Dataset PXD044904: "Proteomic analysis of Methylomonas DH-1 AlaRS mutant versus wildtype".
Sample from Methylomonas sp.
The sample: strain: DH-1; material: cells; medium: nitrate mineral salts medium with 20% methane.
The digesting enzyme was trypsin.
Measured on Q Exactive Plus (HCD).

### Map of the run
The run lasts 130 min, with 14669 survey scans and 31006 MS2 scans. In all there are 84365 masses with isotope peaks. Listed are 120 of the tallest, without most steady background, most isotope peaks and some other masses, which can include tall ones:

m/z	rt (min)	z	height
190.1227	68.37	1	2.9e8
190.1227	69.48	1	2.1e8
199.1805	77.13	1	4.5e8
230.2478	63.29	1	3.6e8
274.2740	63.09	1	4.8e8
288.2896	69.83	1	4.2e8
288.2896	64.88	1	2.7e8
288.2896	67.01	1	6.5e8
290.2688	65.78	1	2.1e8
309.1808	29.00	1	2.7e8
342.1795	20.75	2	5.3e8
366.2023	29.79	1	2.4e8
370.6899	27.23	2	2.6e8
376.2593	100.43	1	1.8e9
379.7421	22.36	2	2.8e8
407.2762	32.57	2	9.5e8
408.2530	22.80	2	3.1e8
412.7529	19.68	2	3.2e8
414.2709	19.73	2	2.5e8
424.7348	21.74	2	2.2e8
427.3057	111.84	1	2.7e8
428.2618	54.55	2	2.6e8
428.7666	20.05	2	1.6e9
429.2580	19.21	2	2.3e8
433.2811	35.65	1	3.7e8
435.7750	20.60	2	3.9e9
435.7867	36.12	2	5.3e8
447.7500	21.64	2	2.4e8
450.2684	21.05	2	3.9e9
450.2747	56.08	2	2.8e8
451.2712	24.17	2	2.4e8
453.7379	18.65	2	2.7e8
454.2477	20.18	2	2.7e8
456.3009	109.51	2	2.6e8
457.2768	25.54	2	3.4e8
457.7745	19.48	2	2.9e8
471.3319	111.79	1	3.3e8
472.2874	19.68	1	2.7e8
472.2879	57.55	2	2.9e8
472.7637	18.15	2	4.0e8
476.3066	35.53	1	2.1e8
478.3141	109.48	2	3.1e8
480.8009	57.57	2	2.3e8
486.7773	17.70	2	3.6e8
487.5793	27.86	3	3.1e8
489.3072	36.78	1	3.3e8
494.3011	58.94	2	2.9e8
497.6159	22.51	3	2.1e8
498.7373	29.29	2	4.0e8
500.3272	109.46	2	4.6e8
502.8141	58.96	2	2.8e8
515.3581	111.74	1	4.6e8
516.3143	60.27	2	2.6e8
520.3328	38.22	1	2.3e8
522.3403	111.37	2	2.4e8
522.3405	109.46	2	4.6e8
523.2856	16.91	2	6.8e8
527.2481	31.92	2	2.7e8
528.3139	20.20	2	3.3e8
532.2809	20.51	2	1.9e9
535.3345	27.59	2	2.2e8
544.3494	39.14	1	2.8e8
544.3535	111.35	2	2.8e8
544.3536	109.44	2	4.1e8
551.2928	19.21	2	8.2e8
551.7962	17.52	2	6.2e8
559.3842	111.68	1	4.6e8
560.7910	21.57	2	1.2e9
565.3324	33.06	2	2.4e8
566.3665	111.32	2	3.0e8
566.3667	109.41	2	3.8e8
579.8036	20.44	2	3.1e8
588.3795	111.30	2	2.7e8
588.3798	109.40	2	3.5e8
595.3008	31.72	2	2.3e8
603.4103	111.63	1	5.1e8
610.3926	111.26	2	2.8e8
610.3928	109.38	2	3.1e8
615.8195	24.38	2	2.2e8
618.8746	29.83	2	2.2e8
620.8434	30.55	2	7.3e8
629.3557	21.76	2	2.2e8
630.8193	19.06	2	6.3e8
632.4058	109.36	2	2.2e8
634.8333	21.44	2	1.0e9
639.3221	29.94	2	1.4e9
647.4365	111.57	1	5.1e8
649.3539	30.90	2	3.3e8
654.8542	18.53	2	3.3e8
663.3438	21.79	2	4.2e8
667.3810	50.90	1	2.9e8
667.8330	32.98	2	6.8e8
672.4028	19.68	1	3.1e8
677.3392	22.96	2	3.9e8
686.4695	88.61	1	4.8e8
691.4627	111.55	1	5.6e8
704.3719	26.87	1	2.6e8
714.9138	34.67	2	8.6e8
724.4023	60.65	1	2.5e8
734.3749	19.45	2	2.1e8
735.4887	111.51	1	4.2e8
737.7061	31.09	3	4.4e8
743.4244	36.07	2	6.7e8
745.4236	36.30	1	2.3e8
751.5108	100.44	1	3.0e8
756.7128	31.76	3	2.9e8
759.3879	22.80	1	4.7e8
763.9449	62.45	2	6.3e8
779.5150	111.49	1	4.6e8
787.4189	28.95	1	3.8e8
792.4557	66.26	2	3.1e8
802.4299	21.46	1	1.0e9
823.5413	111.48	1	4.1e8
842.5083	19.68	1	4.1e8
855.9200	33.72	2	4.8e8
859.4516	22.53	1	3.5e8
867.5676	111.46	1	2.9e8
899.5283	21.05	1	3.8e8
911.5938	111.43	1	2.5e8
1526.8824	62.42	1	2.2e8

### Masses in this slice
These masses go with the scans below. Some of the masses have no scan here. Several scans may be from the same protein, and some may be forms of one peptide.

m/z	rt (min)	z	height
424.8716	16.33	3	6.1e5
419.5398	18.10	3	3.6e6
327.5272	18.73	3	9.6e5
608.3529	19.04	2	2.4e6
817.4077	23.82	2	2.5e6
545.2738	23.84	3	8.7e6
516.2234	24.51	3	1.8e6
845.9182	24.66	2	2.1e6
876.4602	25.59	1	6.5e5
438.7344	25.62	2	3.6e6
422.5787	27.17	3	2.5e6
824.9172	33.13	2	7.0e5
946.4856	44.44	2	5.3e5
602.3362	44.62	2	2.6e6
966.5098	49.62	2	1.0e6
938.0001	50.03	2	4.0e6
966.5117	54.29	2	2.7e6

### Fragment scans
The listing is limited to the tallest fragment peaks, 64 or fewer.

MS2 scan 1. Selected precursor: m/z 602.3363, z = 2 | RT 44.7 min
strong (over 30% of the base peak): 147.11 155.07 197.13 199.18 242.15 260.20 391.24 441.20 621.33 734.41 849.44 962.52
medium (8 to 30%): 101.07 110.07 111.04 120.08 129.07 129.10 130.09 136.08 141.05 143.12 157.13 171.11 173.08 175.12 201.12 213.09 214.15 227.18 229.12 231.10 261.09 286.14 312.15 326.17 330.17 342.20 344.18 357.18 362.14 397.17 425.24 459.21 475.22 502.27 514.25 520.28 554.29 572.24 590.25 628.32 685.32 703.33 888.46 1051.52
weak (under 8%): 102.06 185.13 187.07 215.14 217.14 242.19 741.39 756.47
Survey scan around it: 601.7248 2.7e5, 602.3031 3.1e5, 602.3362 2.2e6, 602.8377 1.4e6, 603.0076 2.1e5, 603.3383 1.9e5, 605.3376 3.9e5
Proposed sequence: GAILDLTEMLK
ID confidence: near certain
What each peak is:
- 147.11: y1
- 260.20: y2
- 391.24: y3
- 520.28: y4
- 621.33: y5
- 734.41: y6
- 849.44: y7
- 962.52: y8
- 129.07: b2
- 242.15: b3
- 129.10: y1-18
- 130.09: y1-17
- 242.19: y2-18
- 502.27: y4-18
- 101.07: a2
- 214.15: a3
- 157.13: AI-28 internal
- 185.13: AI internal
- 197.13: LT-18 internal
- 199.18: IL-28 internal
- 201.12: LD-28 internal
- 213.09: TE-18 internal
- 215.14: LT internal
- 227.18: IL internal
- 229.12: LD internal
- 231.10: TE internal
- 261.09: EM internal
- 312.15: DLT-18 internal
- 326.17: LTE-18 internal
- 330.17: DLT internal
- 342.20: ILD internal
- 344.18: LTE internal
- 362.14: TEM internal
- 459.21: DLTE internal
- 475.22: LTEM internal
- 102.06: E immonium

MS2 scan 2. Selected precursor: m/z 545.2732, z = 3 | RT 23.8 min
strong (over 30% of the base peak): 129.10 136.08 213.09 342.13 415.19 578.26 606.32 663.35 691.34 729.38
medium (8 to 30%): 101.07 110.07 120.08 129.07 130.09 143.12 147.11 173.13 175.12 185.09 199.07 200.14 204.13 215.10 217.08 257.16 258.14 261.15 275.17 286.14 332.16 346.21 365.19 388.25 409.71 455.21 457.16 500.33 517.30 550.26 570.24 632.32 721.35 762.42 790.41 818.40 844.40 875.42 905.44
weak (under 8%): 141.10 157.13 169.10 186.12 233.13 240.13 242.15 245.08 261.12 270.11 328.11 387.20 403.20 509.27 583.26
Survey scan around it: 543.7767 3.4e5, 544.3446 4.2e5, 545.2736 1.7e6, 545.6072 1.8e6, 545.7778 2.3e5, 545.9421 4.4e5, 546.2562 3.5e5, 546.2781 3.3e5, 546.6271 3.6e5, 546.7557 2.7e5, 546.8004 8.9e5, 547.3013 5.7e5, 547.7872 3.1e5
Proposed sequence: REEYLVDPDELQK
ID confidence: near certain
What each peak is:
- 147.11: y1
- 275.17: y2
- 388.25: y3
- 517.30: y4
- 632.32: y5
- 729.38: y6
- 365.19: y6(2+)
- 844.40: y7
- 415.19: b3
- 578.26: b4
- 691.34: b5
- 790.41: b6
- 905.44: b7
- 129.10: y1-18
- 130.09: y1-17
- 257.16: y2-18
- 258.14: y2-17
- 387.20: a3
- 550.26: a4
- 663.35: a5
- 762.42: a6
- 185.09: DP-28 internal
- 213.09: DP internal
- 215.10: VD internal
- 217.08: DE-28 internal
- 242.15: LQ internal
- 245.08: DE internal
- 328.11: DPD internal
- 342.13: PDE internal
- 455.21: PDEL internal
- 457.16: DPDE internal
- 101.07: Q immonium
- 136.08: Y immonium

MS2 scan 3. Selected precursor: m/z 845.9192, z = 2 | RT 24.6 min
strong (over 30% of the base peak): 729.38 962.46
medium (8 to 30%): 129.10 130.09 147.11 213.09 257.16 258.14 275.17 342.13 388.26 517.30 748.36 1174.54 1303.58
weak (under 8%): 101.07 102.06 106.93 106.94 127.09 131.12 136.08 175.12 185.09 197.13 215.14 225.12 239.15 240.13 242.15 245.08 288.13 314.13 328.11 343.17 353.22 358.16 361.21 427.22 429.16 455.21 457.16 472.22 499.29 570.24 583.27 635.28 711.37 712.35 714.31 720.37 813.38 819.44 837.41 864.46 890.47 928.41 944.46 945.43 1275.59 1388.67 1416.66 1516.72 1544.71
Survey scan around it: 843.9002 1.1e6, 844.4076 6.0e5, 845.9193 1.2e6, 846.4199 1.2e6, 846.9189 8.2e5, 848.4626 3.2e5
Compared with scan 2, this peptide measures about 57.03 Da heavier. Shared peaks include that scan's y1, y2, y3, y4 and y6. Shifted by that mass: scan 2's b3 to 472.22, b4 to 635.28, b5 to 748.36, b7 to 962.46.
Proposed sequence: (cam)-REEYLVDPDELQK
ID confidence: toss-up
Also possible: RE(cam)EYLVDPDELQK - long shot
Positional isomers that this scan does not fully resolve.
What each peak is (first sequence):
- 147.11: y1
- 275.17: y2
- 388.26: y3
- 517.30: y4
- 729.38: y6
- 472.22: b3
- 635.28: b4
- 748.36: b5
- 962.46: b7
- 1174.54: b9
- 1303.58: b10
- 1416.66: b11
- 1544.71: b12
- 129.10: y1-18
- 130.09: y1-17
- 257.16: y2-18
- 258.14: y2-17
- 499.29: y4-18
- 711.37: y6-18
- 712.35: y6-17
- 945.43: b7-17
- 720.37: a5
- 1275.59: a10
- 1388.67: a11
- 1516.72: a12
- 837.41: prec-17(2+)
- 185.09: DP-28 internal
- 213.09: DP internal
- 242.15: LQ internal
- 245.08: DE internal
- 328.11: DPD internal
- 342.13: PDE internal
- 358.16: DEL internal
- 455.21: PDEL internal
- 457.16: DPDE internal
- 583.27: PDELQ internal
- 101.07: Q immonium
- 102.06: E immonium
- 136.08: Y immonium

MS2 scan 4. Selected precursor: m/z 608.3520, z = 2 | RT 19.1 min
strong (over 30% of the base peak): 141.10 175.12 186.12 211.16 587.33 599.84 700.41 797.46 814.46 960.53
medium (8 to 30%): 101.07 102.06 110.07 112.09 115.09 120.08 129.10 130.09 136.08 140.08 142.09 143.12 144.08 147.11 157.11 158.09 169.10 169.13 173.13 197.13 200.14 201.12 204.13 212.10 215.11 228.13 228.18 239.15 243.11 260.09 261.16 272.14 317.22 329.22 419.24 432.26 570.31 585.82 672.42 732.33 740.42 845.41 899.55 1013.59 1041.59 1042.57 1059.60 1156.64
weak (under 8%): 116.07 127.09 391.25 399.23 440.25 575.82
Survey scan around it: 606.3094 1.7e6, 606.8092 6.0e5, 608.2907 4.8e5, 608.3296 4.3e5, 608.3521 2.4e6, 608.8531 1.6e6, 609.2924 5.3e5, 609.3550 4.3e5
Proposed sequence: RVYPAININR
ID confidence: near certain
What each peak is:
- 175.12: y1
- 797.46: y7
- 399.23: y7(2+)
- 960.53: y8
- 1059.60: y9
- 419.24: b3
- 587.33: b5
- 700.41: b6
- 814.46: b7
- 1041.59: b9
- 157.11: y1-18
- 158.09: y1-17
- 272.14: y2-17
- 1042.57: y9-17
- 239.15: b2-17
- 570.31: b5-17
- 228.18: a2
- 391.25: a3
- 672.42: a6
- 1013.59: a9
- 599.84: prec-17(2+)
- 141.10: PA-28 internal
- 169.10: PA internal
- 200.14: IN-28 internal
- 228.13: IN internal
- 112.09: R-17 immonium
- 136.08: Y immonium

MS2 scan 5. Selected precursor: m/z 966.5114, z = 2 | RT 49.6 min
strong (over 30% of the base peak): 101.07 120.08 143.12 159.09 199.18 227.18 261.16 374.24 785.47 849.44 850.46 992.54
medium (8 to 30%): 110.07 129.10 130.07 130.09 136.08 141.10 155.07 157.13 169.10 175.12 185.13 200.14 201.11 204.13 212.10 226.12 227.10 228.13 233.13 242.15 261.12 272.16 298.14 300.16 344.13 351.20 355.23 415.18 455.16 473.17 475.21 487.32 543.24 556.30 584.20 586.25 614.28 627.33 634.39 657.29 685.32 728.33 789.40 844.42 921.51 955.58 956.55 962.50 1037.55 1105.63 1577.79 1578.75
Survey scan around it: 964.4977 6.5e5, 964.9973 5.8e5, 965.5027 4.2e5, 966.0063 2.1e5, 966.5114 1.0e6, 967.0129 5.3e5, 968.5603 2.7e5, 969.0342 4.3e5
Proposed sequence: unassigned

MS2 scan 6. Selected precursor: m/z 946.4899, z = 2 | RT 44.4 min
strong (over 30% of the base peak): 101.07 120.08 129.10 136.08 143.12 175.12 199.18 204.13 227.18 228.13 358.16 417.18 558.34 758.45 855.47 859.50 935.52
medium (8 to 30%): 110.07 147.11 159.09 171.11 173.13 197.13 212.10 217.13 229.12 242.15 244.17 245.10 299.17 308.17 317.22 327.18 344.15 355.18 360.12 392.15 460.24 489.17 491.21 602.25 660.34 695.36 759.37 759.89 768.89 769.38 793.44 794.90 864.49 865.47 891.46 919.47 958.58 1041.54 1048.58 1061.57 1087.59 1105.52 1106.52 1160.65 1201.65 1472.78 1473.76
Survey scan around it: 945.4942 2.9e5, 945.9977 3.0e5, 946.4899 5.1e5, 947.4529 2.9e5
Proposed sequence: ILQ(deam)PM(ox)DELAASEFLLGK
ID confidence: very likely
What each peak is:
- 147.11: y1
- 204.13: y2
- 317.22: y3
- 793.44: y7
- 864.49: y8
- 935.52: y9
- 768.89: y14(2+)
- 227.18: b2
- 129.10: y1-18
- 759.89: y14-18(2+)
- 199.18: a2
- 358.16: DEL internal
- 360.12: PM(ox)D internal
- 489.17: Q(deam)PM(ox)D internal
- 120.08: F immonium

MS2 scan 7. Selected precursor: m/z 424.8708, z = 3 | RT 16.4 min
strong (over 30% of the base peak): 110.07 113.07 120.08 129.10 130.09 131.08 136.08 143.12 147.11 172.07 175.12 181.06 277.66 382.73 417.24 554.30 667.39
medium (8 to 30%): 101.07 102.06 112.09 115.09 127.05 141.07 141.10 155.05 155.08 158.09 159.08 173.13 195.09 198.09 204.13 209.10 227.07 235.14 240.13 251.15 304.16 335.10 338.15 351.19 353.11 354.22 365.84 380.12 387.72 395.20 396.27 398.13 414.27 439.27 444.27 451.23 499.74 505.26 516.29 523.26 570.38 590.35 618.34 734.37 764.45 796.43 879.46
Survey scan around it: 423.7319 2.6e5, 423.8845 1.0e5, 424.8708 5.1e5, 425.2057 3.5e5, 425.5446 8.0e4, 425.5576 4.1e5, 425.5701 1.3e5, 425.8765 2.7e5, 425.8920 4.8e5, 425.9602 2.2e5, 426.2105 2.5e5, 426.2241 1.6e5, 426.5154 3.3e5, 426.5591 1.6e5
Proposed sequence: GTGNM(ox)ELHLER
ID confidence: near certain
What each peak is:
- 175.12: y1
- 304.16: y2
- 417.24: y3
- 554.30: y4
- 277.66: y4(2+)
- 667.39: y5
- 796.43: y6
- 159.08: b2
- 158.09: y1-17
- 141.07: b2-18
- 198.09: b3-18
- 131.08: a2
- 102.06: E immonium
- 110.07: H immonium
- 112.09: R-17 immonium

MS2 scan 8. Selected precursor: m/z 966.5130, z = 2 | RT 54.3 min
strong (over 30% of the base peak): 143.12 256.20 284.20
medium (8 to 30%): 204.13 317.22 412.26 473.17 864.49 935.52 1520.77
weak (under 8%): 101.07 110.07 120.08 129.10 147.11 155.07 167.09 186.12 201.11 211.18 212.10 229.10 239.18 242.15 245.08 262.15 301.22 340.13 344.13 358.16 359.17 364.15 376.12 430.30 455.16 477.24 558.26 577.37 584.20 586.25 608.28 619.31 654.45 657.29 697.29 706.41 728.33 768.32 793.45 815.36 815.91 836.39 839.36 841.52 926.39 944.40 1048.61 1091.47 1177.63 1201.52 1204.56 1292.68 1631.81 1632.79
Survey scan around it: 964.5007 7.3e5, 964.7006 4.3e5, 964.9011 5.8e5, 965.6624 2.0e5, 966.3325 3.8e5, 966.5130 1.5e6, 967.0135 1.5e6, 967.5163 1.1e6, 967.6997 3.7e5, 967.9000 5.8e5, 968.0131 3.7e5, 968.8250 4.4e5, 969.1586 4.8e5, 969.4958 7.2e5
Compared with scan 6, the neutral mass is about 40.05 Da heavier. The peaks in common include that scan's y1, y2, y3, y7, y8 and y9.
Proposed sequence: (cam)-ILQPMDELAASEFLLGK
ID confidence: likely
What each peak is:
- 147.11: y1
- 204.13: y2
- 317.22: y3
- 430.30: y4
- 577.37: y5
- 706.41: y6
- 793.45: y7
- 864.49: y8
- 935.52: y9
- 1048.61: y10
- 1292.68: y12
- 1520.77: y14
- 284.20: b2
- 412.26: b3
- 129.10: y1-18
- 186.12: y2-18
- 1631.81: y15-17
- 815.91: y15-18(2+)
- 143.12: a1
- 256.20: a2
- 201.11: PM-28 internal
- 229.10: PM internal
- 242.15: LQ internal
- 245.08: DE internal
- 344.13: PMD internal
- 358.16: DEL internal
- 364.15: SEF internal
- 376.12: MDE internal
- 473.17: PMDE internal
- 477.24: SEFL internal
- 586.25: PMDEL internal
- 657.29: PMDELA internal
- 101.07: Q immonium
- 120.08: F immonium

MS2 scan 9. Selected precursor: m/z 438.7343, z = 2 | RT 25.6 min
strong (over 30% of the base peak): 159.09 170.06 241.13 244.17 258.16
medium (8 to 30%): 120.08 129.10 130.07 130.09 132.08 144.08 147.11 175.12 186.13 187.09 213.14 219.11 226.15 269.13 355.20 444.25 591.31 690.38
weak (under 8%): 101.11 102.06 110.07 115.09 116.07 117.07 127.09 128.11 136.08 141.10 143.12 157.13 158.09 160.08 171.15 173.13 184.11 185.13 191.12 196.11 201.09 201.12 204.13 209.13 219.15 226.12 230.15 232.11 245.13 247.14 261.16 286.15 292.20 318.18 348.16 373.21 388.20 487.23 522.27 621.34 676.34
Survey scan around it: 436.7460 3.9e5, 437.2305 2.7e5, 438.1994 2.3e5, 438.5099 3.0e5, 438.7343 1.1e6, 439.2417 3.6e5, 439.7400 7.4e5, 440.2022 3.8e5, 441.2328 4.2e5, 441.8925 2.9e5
Proposed sequence: WVFAEPK
ID confidence: near certain
What each peak is:
- 147.11: y1
- 244.17: y2
- 373.21: y3
- 444.25: y4
- 591.31: y5
- 690.38: y6
- 286.15: b2
- 129.10: y1-18
- 130.09: y1-17
- 226.15: y2-18
- 355.20: y3-18
- 258.16: a2
- 191.12: FA-28 internal
- 201.09: AE internal
- 219.11: FA internal
- 219.15: VF-28 internal
- 247.14: VF internal
- 318.18: VFA internal
- 348.16: FAE internal
- 101.11: K immonium
- 102.06: E immonium
- 120.08: F immonium
- 159.09: W immonium

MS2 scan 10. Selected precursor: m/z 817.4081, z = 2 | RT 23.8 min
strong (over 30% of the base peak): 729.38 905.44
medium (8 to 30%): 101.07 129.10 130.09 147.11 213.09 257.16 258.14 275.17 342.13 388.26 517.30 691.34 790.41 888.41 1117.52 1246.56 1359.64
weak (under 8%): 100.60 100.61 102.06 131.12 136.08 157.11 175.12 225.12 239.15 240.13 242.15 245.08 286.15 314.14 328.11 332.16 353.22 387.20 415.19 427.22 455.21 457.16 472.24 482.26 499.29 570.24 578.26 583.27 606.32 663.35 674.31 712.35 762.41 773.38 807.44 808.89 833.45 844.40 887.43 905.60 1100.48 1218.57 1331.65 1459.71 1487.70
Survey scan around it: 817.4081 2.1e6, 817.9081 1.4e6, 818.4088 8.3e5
The same neutral mass as scan 2, in a different charge state and at about the same time. Recurring here: that scan's b6, b7, y1, y2, y3, y4, y6 and y7.
Proposed sequence: REEYLVDPDELQK
ID confidence: near certain
What each peak is:
- 147.11: y1
- 275.17: y2
- 388.26: y3
- 517.30: y4
- 729.38: y6
- 844.40: y7
- 472.24: y8(2+)
- 286.15: b2
- 415.19: b3
- 578.26: b4
- 691.34: b5
- 790.41: b6
- 905.44: b7
- 1117.52: b9
- 1246.56: b10
- 1359.64: b11
- 1487.70: b12
- 129.10: y1-18
- 130.09: y1-17
- 257.16: y2-18
- 258.14: y2-17
- 499.29: y4-18
- 712.35: y6-17
- 1331.65: y11-17
- 1459.71: y12-18
- 674.31: b5-17
- 773.38: b6-17
- 887.43: b7-18
- 888.41: b7-17
- 1100.48: b9-17
- 387.20: a3
- 663.35: a5
- 762.41: a6
- 1218.57: a10
- 808.89: prec-17(2+)
- 213.09: DP internal
- 242.15: LQ internal
- 245.08: DE internal
- 328.11: DPD internal
- 342.13: PDE internal
- 455.21: PDEL internal
- 457.16: DPDE internal
- 583.27: PDELQ internal
- 101.07: Q immonium
- 102.06: E immonium
- 136.08: Y immonium

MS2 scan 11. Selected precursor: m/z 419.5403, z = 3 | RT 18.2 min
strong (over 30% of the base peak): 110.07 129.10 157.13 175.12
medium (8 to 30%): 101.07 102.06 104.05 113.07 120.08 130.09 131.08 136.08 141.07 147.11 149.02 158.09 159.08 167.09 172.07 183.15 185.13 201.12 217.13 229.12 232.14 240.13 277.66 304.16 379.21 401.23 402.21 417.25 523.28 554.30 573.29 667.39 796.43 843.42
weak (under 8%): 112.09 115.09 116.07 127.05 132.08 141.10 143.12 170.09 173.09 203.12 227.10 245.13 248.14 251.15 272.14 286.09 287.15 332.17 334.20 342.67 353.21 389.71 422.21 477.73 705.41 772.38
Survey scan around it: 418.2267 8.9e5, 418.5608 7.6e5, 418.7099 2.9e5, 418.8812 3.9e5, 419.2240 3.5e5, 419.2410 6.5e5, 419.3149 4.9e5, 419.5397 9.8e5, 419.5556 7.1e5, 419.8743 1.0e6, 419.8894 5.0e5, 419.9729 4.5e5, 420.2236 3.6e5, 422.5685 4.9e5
Compared with scan 7, the neutral mass is about 15.99 Da lighter. The peaks in common include scan 7's b2, y1, y2, y3, y4, y4(2+), y5 and y6.
Proposed sequence: GTGNMELHLER
ID confidence: near certain
What each peak is:
- 175.12: y1
- 304.16: y2
- 417.25: y3
- 554.30: y4
- 277.66: y4(2+)
- 667.39: y5
- 334.20: y5(2+)
- 796.43: y6
- 159.08: b2
- 158.09: y1-17
- 389.71: y6-18(2+)
- 141.07: b2-18
- 131.08: a2
- 102.06: E immonium
- 104.05: M immonium
- 110.07: H immonium
- 112.09: R-17 immonium

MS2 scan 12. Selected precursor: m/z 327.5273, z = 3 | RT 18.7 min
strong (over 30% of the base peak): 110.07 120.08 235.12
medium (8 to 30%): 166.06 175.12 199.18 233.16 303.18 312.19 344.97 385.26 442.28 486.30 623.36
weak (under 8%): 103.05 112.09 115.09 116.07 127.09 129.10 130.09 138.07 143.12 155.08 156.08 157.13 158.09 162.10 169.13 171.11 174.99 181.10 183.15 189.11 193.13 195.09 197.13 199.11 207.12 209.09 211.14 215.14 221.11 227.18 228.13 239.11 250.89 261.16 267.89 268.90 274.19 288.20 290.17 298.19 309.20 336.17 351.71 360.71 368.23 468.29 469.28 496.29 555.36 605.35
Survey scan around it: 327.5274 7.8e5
Proposed sequence: FLPHTPIR
ID confidence: very likely
What each peak is:
- 175.12: y1
- 288.20: y2
- 385.26: y3
- 193.13: y3(2+)
- 486.30: y4
- 623.36: y5
- 312.19: y5(2+)
- 360.71: y6(2+)
- 261.16: b2
- 158.09: y1-17
- 368.23: y3-17
- 468.29: y4-18
- 605.35: y5-18
- 303.18: y5-18(2+)
- 351.71: y6-18(2+)
- 233.16: a2
- 171.11: TP-28 internal
- 181.10: TP-18 internal
- 183.15: LP-28 internal
- 199.11: TP internal
- 207.12: PH-28 internal
- 211.14: LP internal
- 235.12: PH internal
- 239.11: HT internal
- 336.17: PHT internal
- 110.07: H immonium
- 112.09: R-17 immonium
- 120.08: F immonium

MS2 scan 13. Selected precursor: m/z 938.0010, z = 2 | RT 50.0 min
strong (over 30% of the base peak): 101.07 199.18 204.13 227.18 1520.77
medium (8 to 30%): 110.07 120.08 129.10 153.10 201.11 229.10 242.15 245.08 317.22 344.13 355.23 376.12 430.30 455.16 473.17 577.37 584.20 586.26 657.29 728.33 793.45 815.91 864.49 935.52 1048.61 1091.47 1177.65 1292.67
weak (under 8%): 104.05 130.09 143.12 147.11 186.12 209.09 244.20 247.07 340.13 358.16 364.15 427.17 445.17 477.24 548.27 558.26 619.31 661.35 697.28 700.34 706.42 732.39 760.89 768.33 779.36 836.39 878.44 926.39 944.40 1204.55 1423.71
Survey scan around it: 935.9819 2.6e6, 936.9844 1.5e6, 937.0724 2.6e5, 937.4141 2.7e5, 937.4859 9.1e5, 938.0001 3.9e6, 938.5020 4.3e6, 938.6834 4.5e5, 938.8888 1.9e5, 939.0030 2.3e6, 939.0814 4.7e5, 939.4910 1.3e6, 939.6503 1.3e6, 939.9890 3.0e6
Compared with scan 6, the neutral mass is about 16.98 Da lighter. Recurring here: that scan's b2, y1, y2, y3, y7, y8 and y9.
Proposed sequence: ILQPMDELAASEFLLGK
ID confidence: near certain
What each peak is:
- 147.11: y1
- 204.13: y2
- 317.22: y3
- 430.30: y4
- 577.37: y5
- 706.42: y6
- 793.45: y7
- 864.49: y8
- 935.52: y9
- 1048.61: y10
- 1177.65: y11
- 1292.67: y12
- 1423.71: y13
- 1520.77: y14
- 760.89: y14(2+)
- 227.18: b2
- 355.23: b3
- 129.10: y1-18
- 130.09: y1-17
- 186.12: y2-18
- 815.91: y15-18(2+)
- 199.18: a2
- 201.11: PM-28 internal
- 229.10: PM internal
- 242.15: LQ internal
- 245.08: DE internal
- 247.07: MD internal
- 344.13: PMD internal
- 358.16: DEL internal
- 364.15: SEF internal
- 376.12: MDE internal
- 473.17: PMDE internal
- 477.24: SEFL internal
- 586.26: PMDEL internal
- 657.29: PMDELA internal
- 101.07: Q immonium
- 104.05: M immonium
- 120.08: F immonium

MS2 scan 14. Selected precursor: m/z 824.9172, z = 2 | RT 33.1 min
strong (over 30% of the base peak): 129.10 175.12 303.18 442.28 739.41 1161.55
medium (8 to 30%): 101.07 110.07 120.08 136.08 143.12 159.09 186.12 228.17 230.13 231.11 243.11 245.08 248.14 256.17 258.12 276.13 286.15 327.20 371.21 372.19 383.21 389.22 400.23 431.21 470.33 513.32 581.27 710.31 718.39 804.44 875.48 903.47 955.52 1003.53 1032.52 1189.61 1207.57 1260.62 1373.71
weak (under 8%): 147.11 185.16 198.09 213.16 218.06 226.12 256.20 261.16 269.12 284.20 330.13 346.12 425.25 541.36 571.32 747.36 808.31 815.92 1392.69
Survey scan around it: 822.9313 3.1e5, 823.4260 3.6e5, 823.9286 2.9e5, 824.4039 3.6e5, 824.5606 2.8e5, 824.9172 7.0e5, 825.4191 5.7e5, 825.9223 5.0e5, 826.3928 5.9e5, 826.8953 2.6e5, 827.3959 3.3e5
Proposed sequence: QFLVEEGQFEPVAR
ID confidence: near certain
What each peak is:
- 175.12: y1
- 442.28: y4
- 571.32: y5
- 718.39: y6
- 903.47: y8
- 1032.52: y9
- 1161.55: y10
- 1260.62: y11
- 1373.71: y12
- 276.13: b2
- 389.22: b3
- 1207.57: b10
- 425.25: y4-17
- 258.12: b2-18
- 371.21: b3-18
- 372.19: b3-17
- 101.07: a1
- 248.14: a2
- 815.92: prec-18(2+)
- 120.08: F immonium

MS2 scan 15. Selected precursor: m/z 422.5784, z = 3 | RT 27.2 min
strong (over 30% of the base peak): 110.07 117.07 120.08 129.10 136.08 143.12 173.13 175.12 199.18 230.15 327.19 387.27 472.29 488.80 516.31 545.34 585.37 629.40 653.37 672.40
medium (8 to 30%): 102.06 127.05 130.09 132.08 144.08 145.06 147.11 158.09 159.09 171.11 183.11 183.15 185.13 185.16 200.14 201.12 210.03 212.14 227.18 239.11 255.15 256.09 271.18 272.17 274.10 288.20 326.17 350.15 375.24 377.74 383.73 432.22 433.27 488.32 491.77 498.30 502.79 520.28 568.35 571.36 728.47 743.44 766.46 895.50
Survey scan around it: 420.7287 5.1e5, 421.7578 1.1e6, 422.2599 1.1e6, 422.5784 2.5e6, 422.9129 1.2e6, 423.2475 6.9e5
Proposed sequence: LLGSELHEVLR
ID confidence: near certain
What each peak is:
- 175.12: y1
- 288.20: y2
- 387.27: y3
- 516.31: y4
- 653.37: y5
- 327.19: y5(2+)
- 766.46: y6
- 383.73: y6(2+)
- 895.50: y7
- 491.77: y8(2+)
- 520.28: y9(2+)
- 227.18: b2
- 158.09: y1-17
- 271.18: y2-17
- 498.30: y4-18
- 199.18: a2
- 256.09: GSE-18 internal
- 274.10: GSE internal
- 102.06: E immonium
- 110.07: H immonium

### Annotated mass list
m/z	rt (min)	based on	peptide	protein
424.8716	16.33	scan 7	GTGNM(ox)ELHLER	rho
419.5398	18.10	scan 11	GTGNMELHLER	rho
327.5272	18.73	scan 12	FLPHTPIR	rapA
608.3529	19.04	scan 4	RVYPAININR	rho
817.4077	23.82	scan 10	REEYLVDPDELQK	rho
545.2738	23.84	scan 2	REEYLVDPDELQK	rho
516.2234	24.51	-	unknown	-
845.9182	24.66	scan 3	(cam)-REEYLVDPDELQK (uncertain)	rho, if the peptide is right
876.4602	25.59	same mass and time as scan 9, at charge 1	WVFAEPK	DUF3149 domain-containing protein (A0ABY2CGS3)
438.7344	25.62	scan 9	WVFAEPK	DUF3149 domain-containing protein (A0ABY2CGS3)
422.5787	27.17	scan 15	LLGSELHEVLR	rapA
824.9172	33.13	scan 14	QFLVEEGQFEPVAR	rapA
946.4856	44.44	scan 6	ILQ(deam)PM(ox)DELAASEFLLGK	rho
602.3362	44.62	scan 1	GAILDLTEMLK	DUF3149 domain-containing protein (A0ABY2CGS3)
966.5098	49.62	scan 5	unknown	-
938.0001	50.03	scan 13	ILQPMDELAASEFLLGK	rho
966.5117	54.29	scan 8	(cam)-ILQPMDELAASEFLLGK (uncertain)	rho, if the peptide is right

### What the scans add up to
- Scans 1 and 9: 2 peptides of DUF3149 domain-containing protein (EDE11_13049, A0ABY2CGS3, Methylomonas methanica). These scans cover residues 2-12 and 33-39 of its 42 residues.
- Scans 2, 4, 6, 7, 10, 11 and 13: 4 peptides of Transcription termination factor Rho (rho, A0A177NYE6, Methylomonas koyamae). These scans cover residues 337-347, 353-362, 367-379 and 386-402 of its 418 residues. Scans 3 and 8 may belong here too.
- Scans 12, 14 and 15: 3 peptides of RNA polymerase-associated protein RapA (rapA, A0AA91DFP9, Methylomonas koyamae). These scans cover residues 339-352, 601-611 and 790-797 of its 921 residues.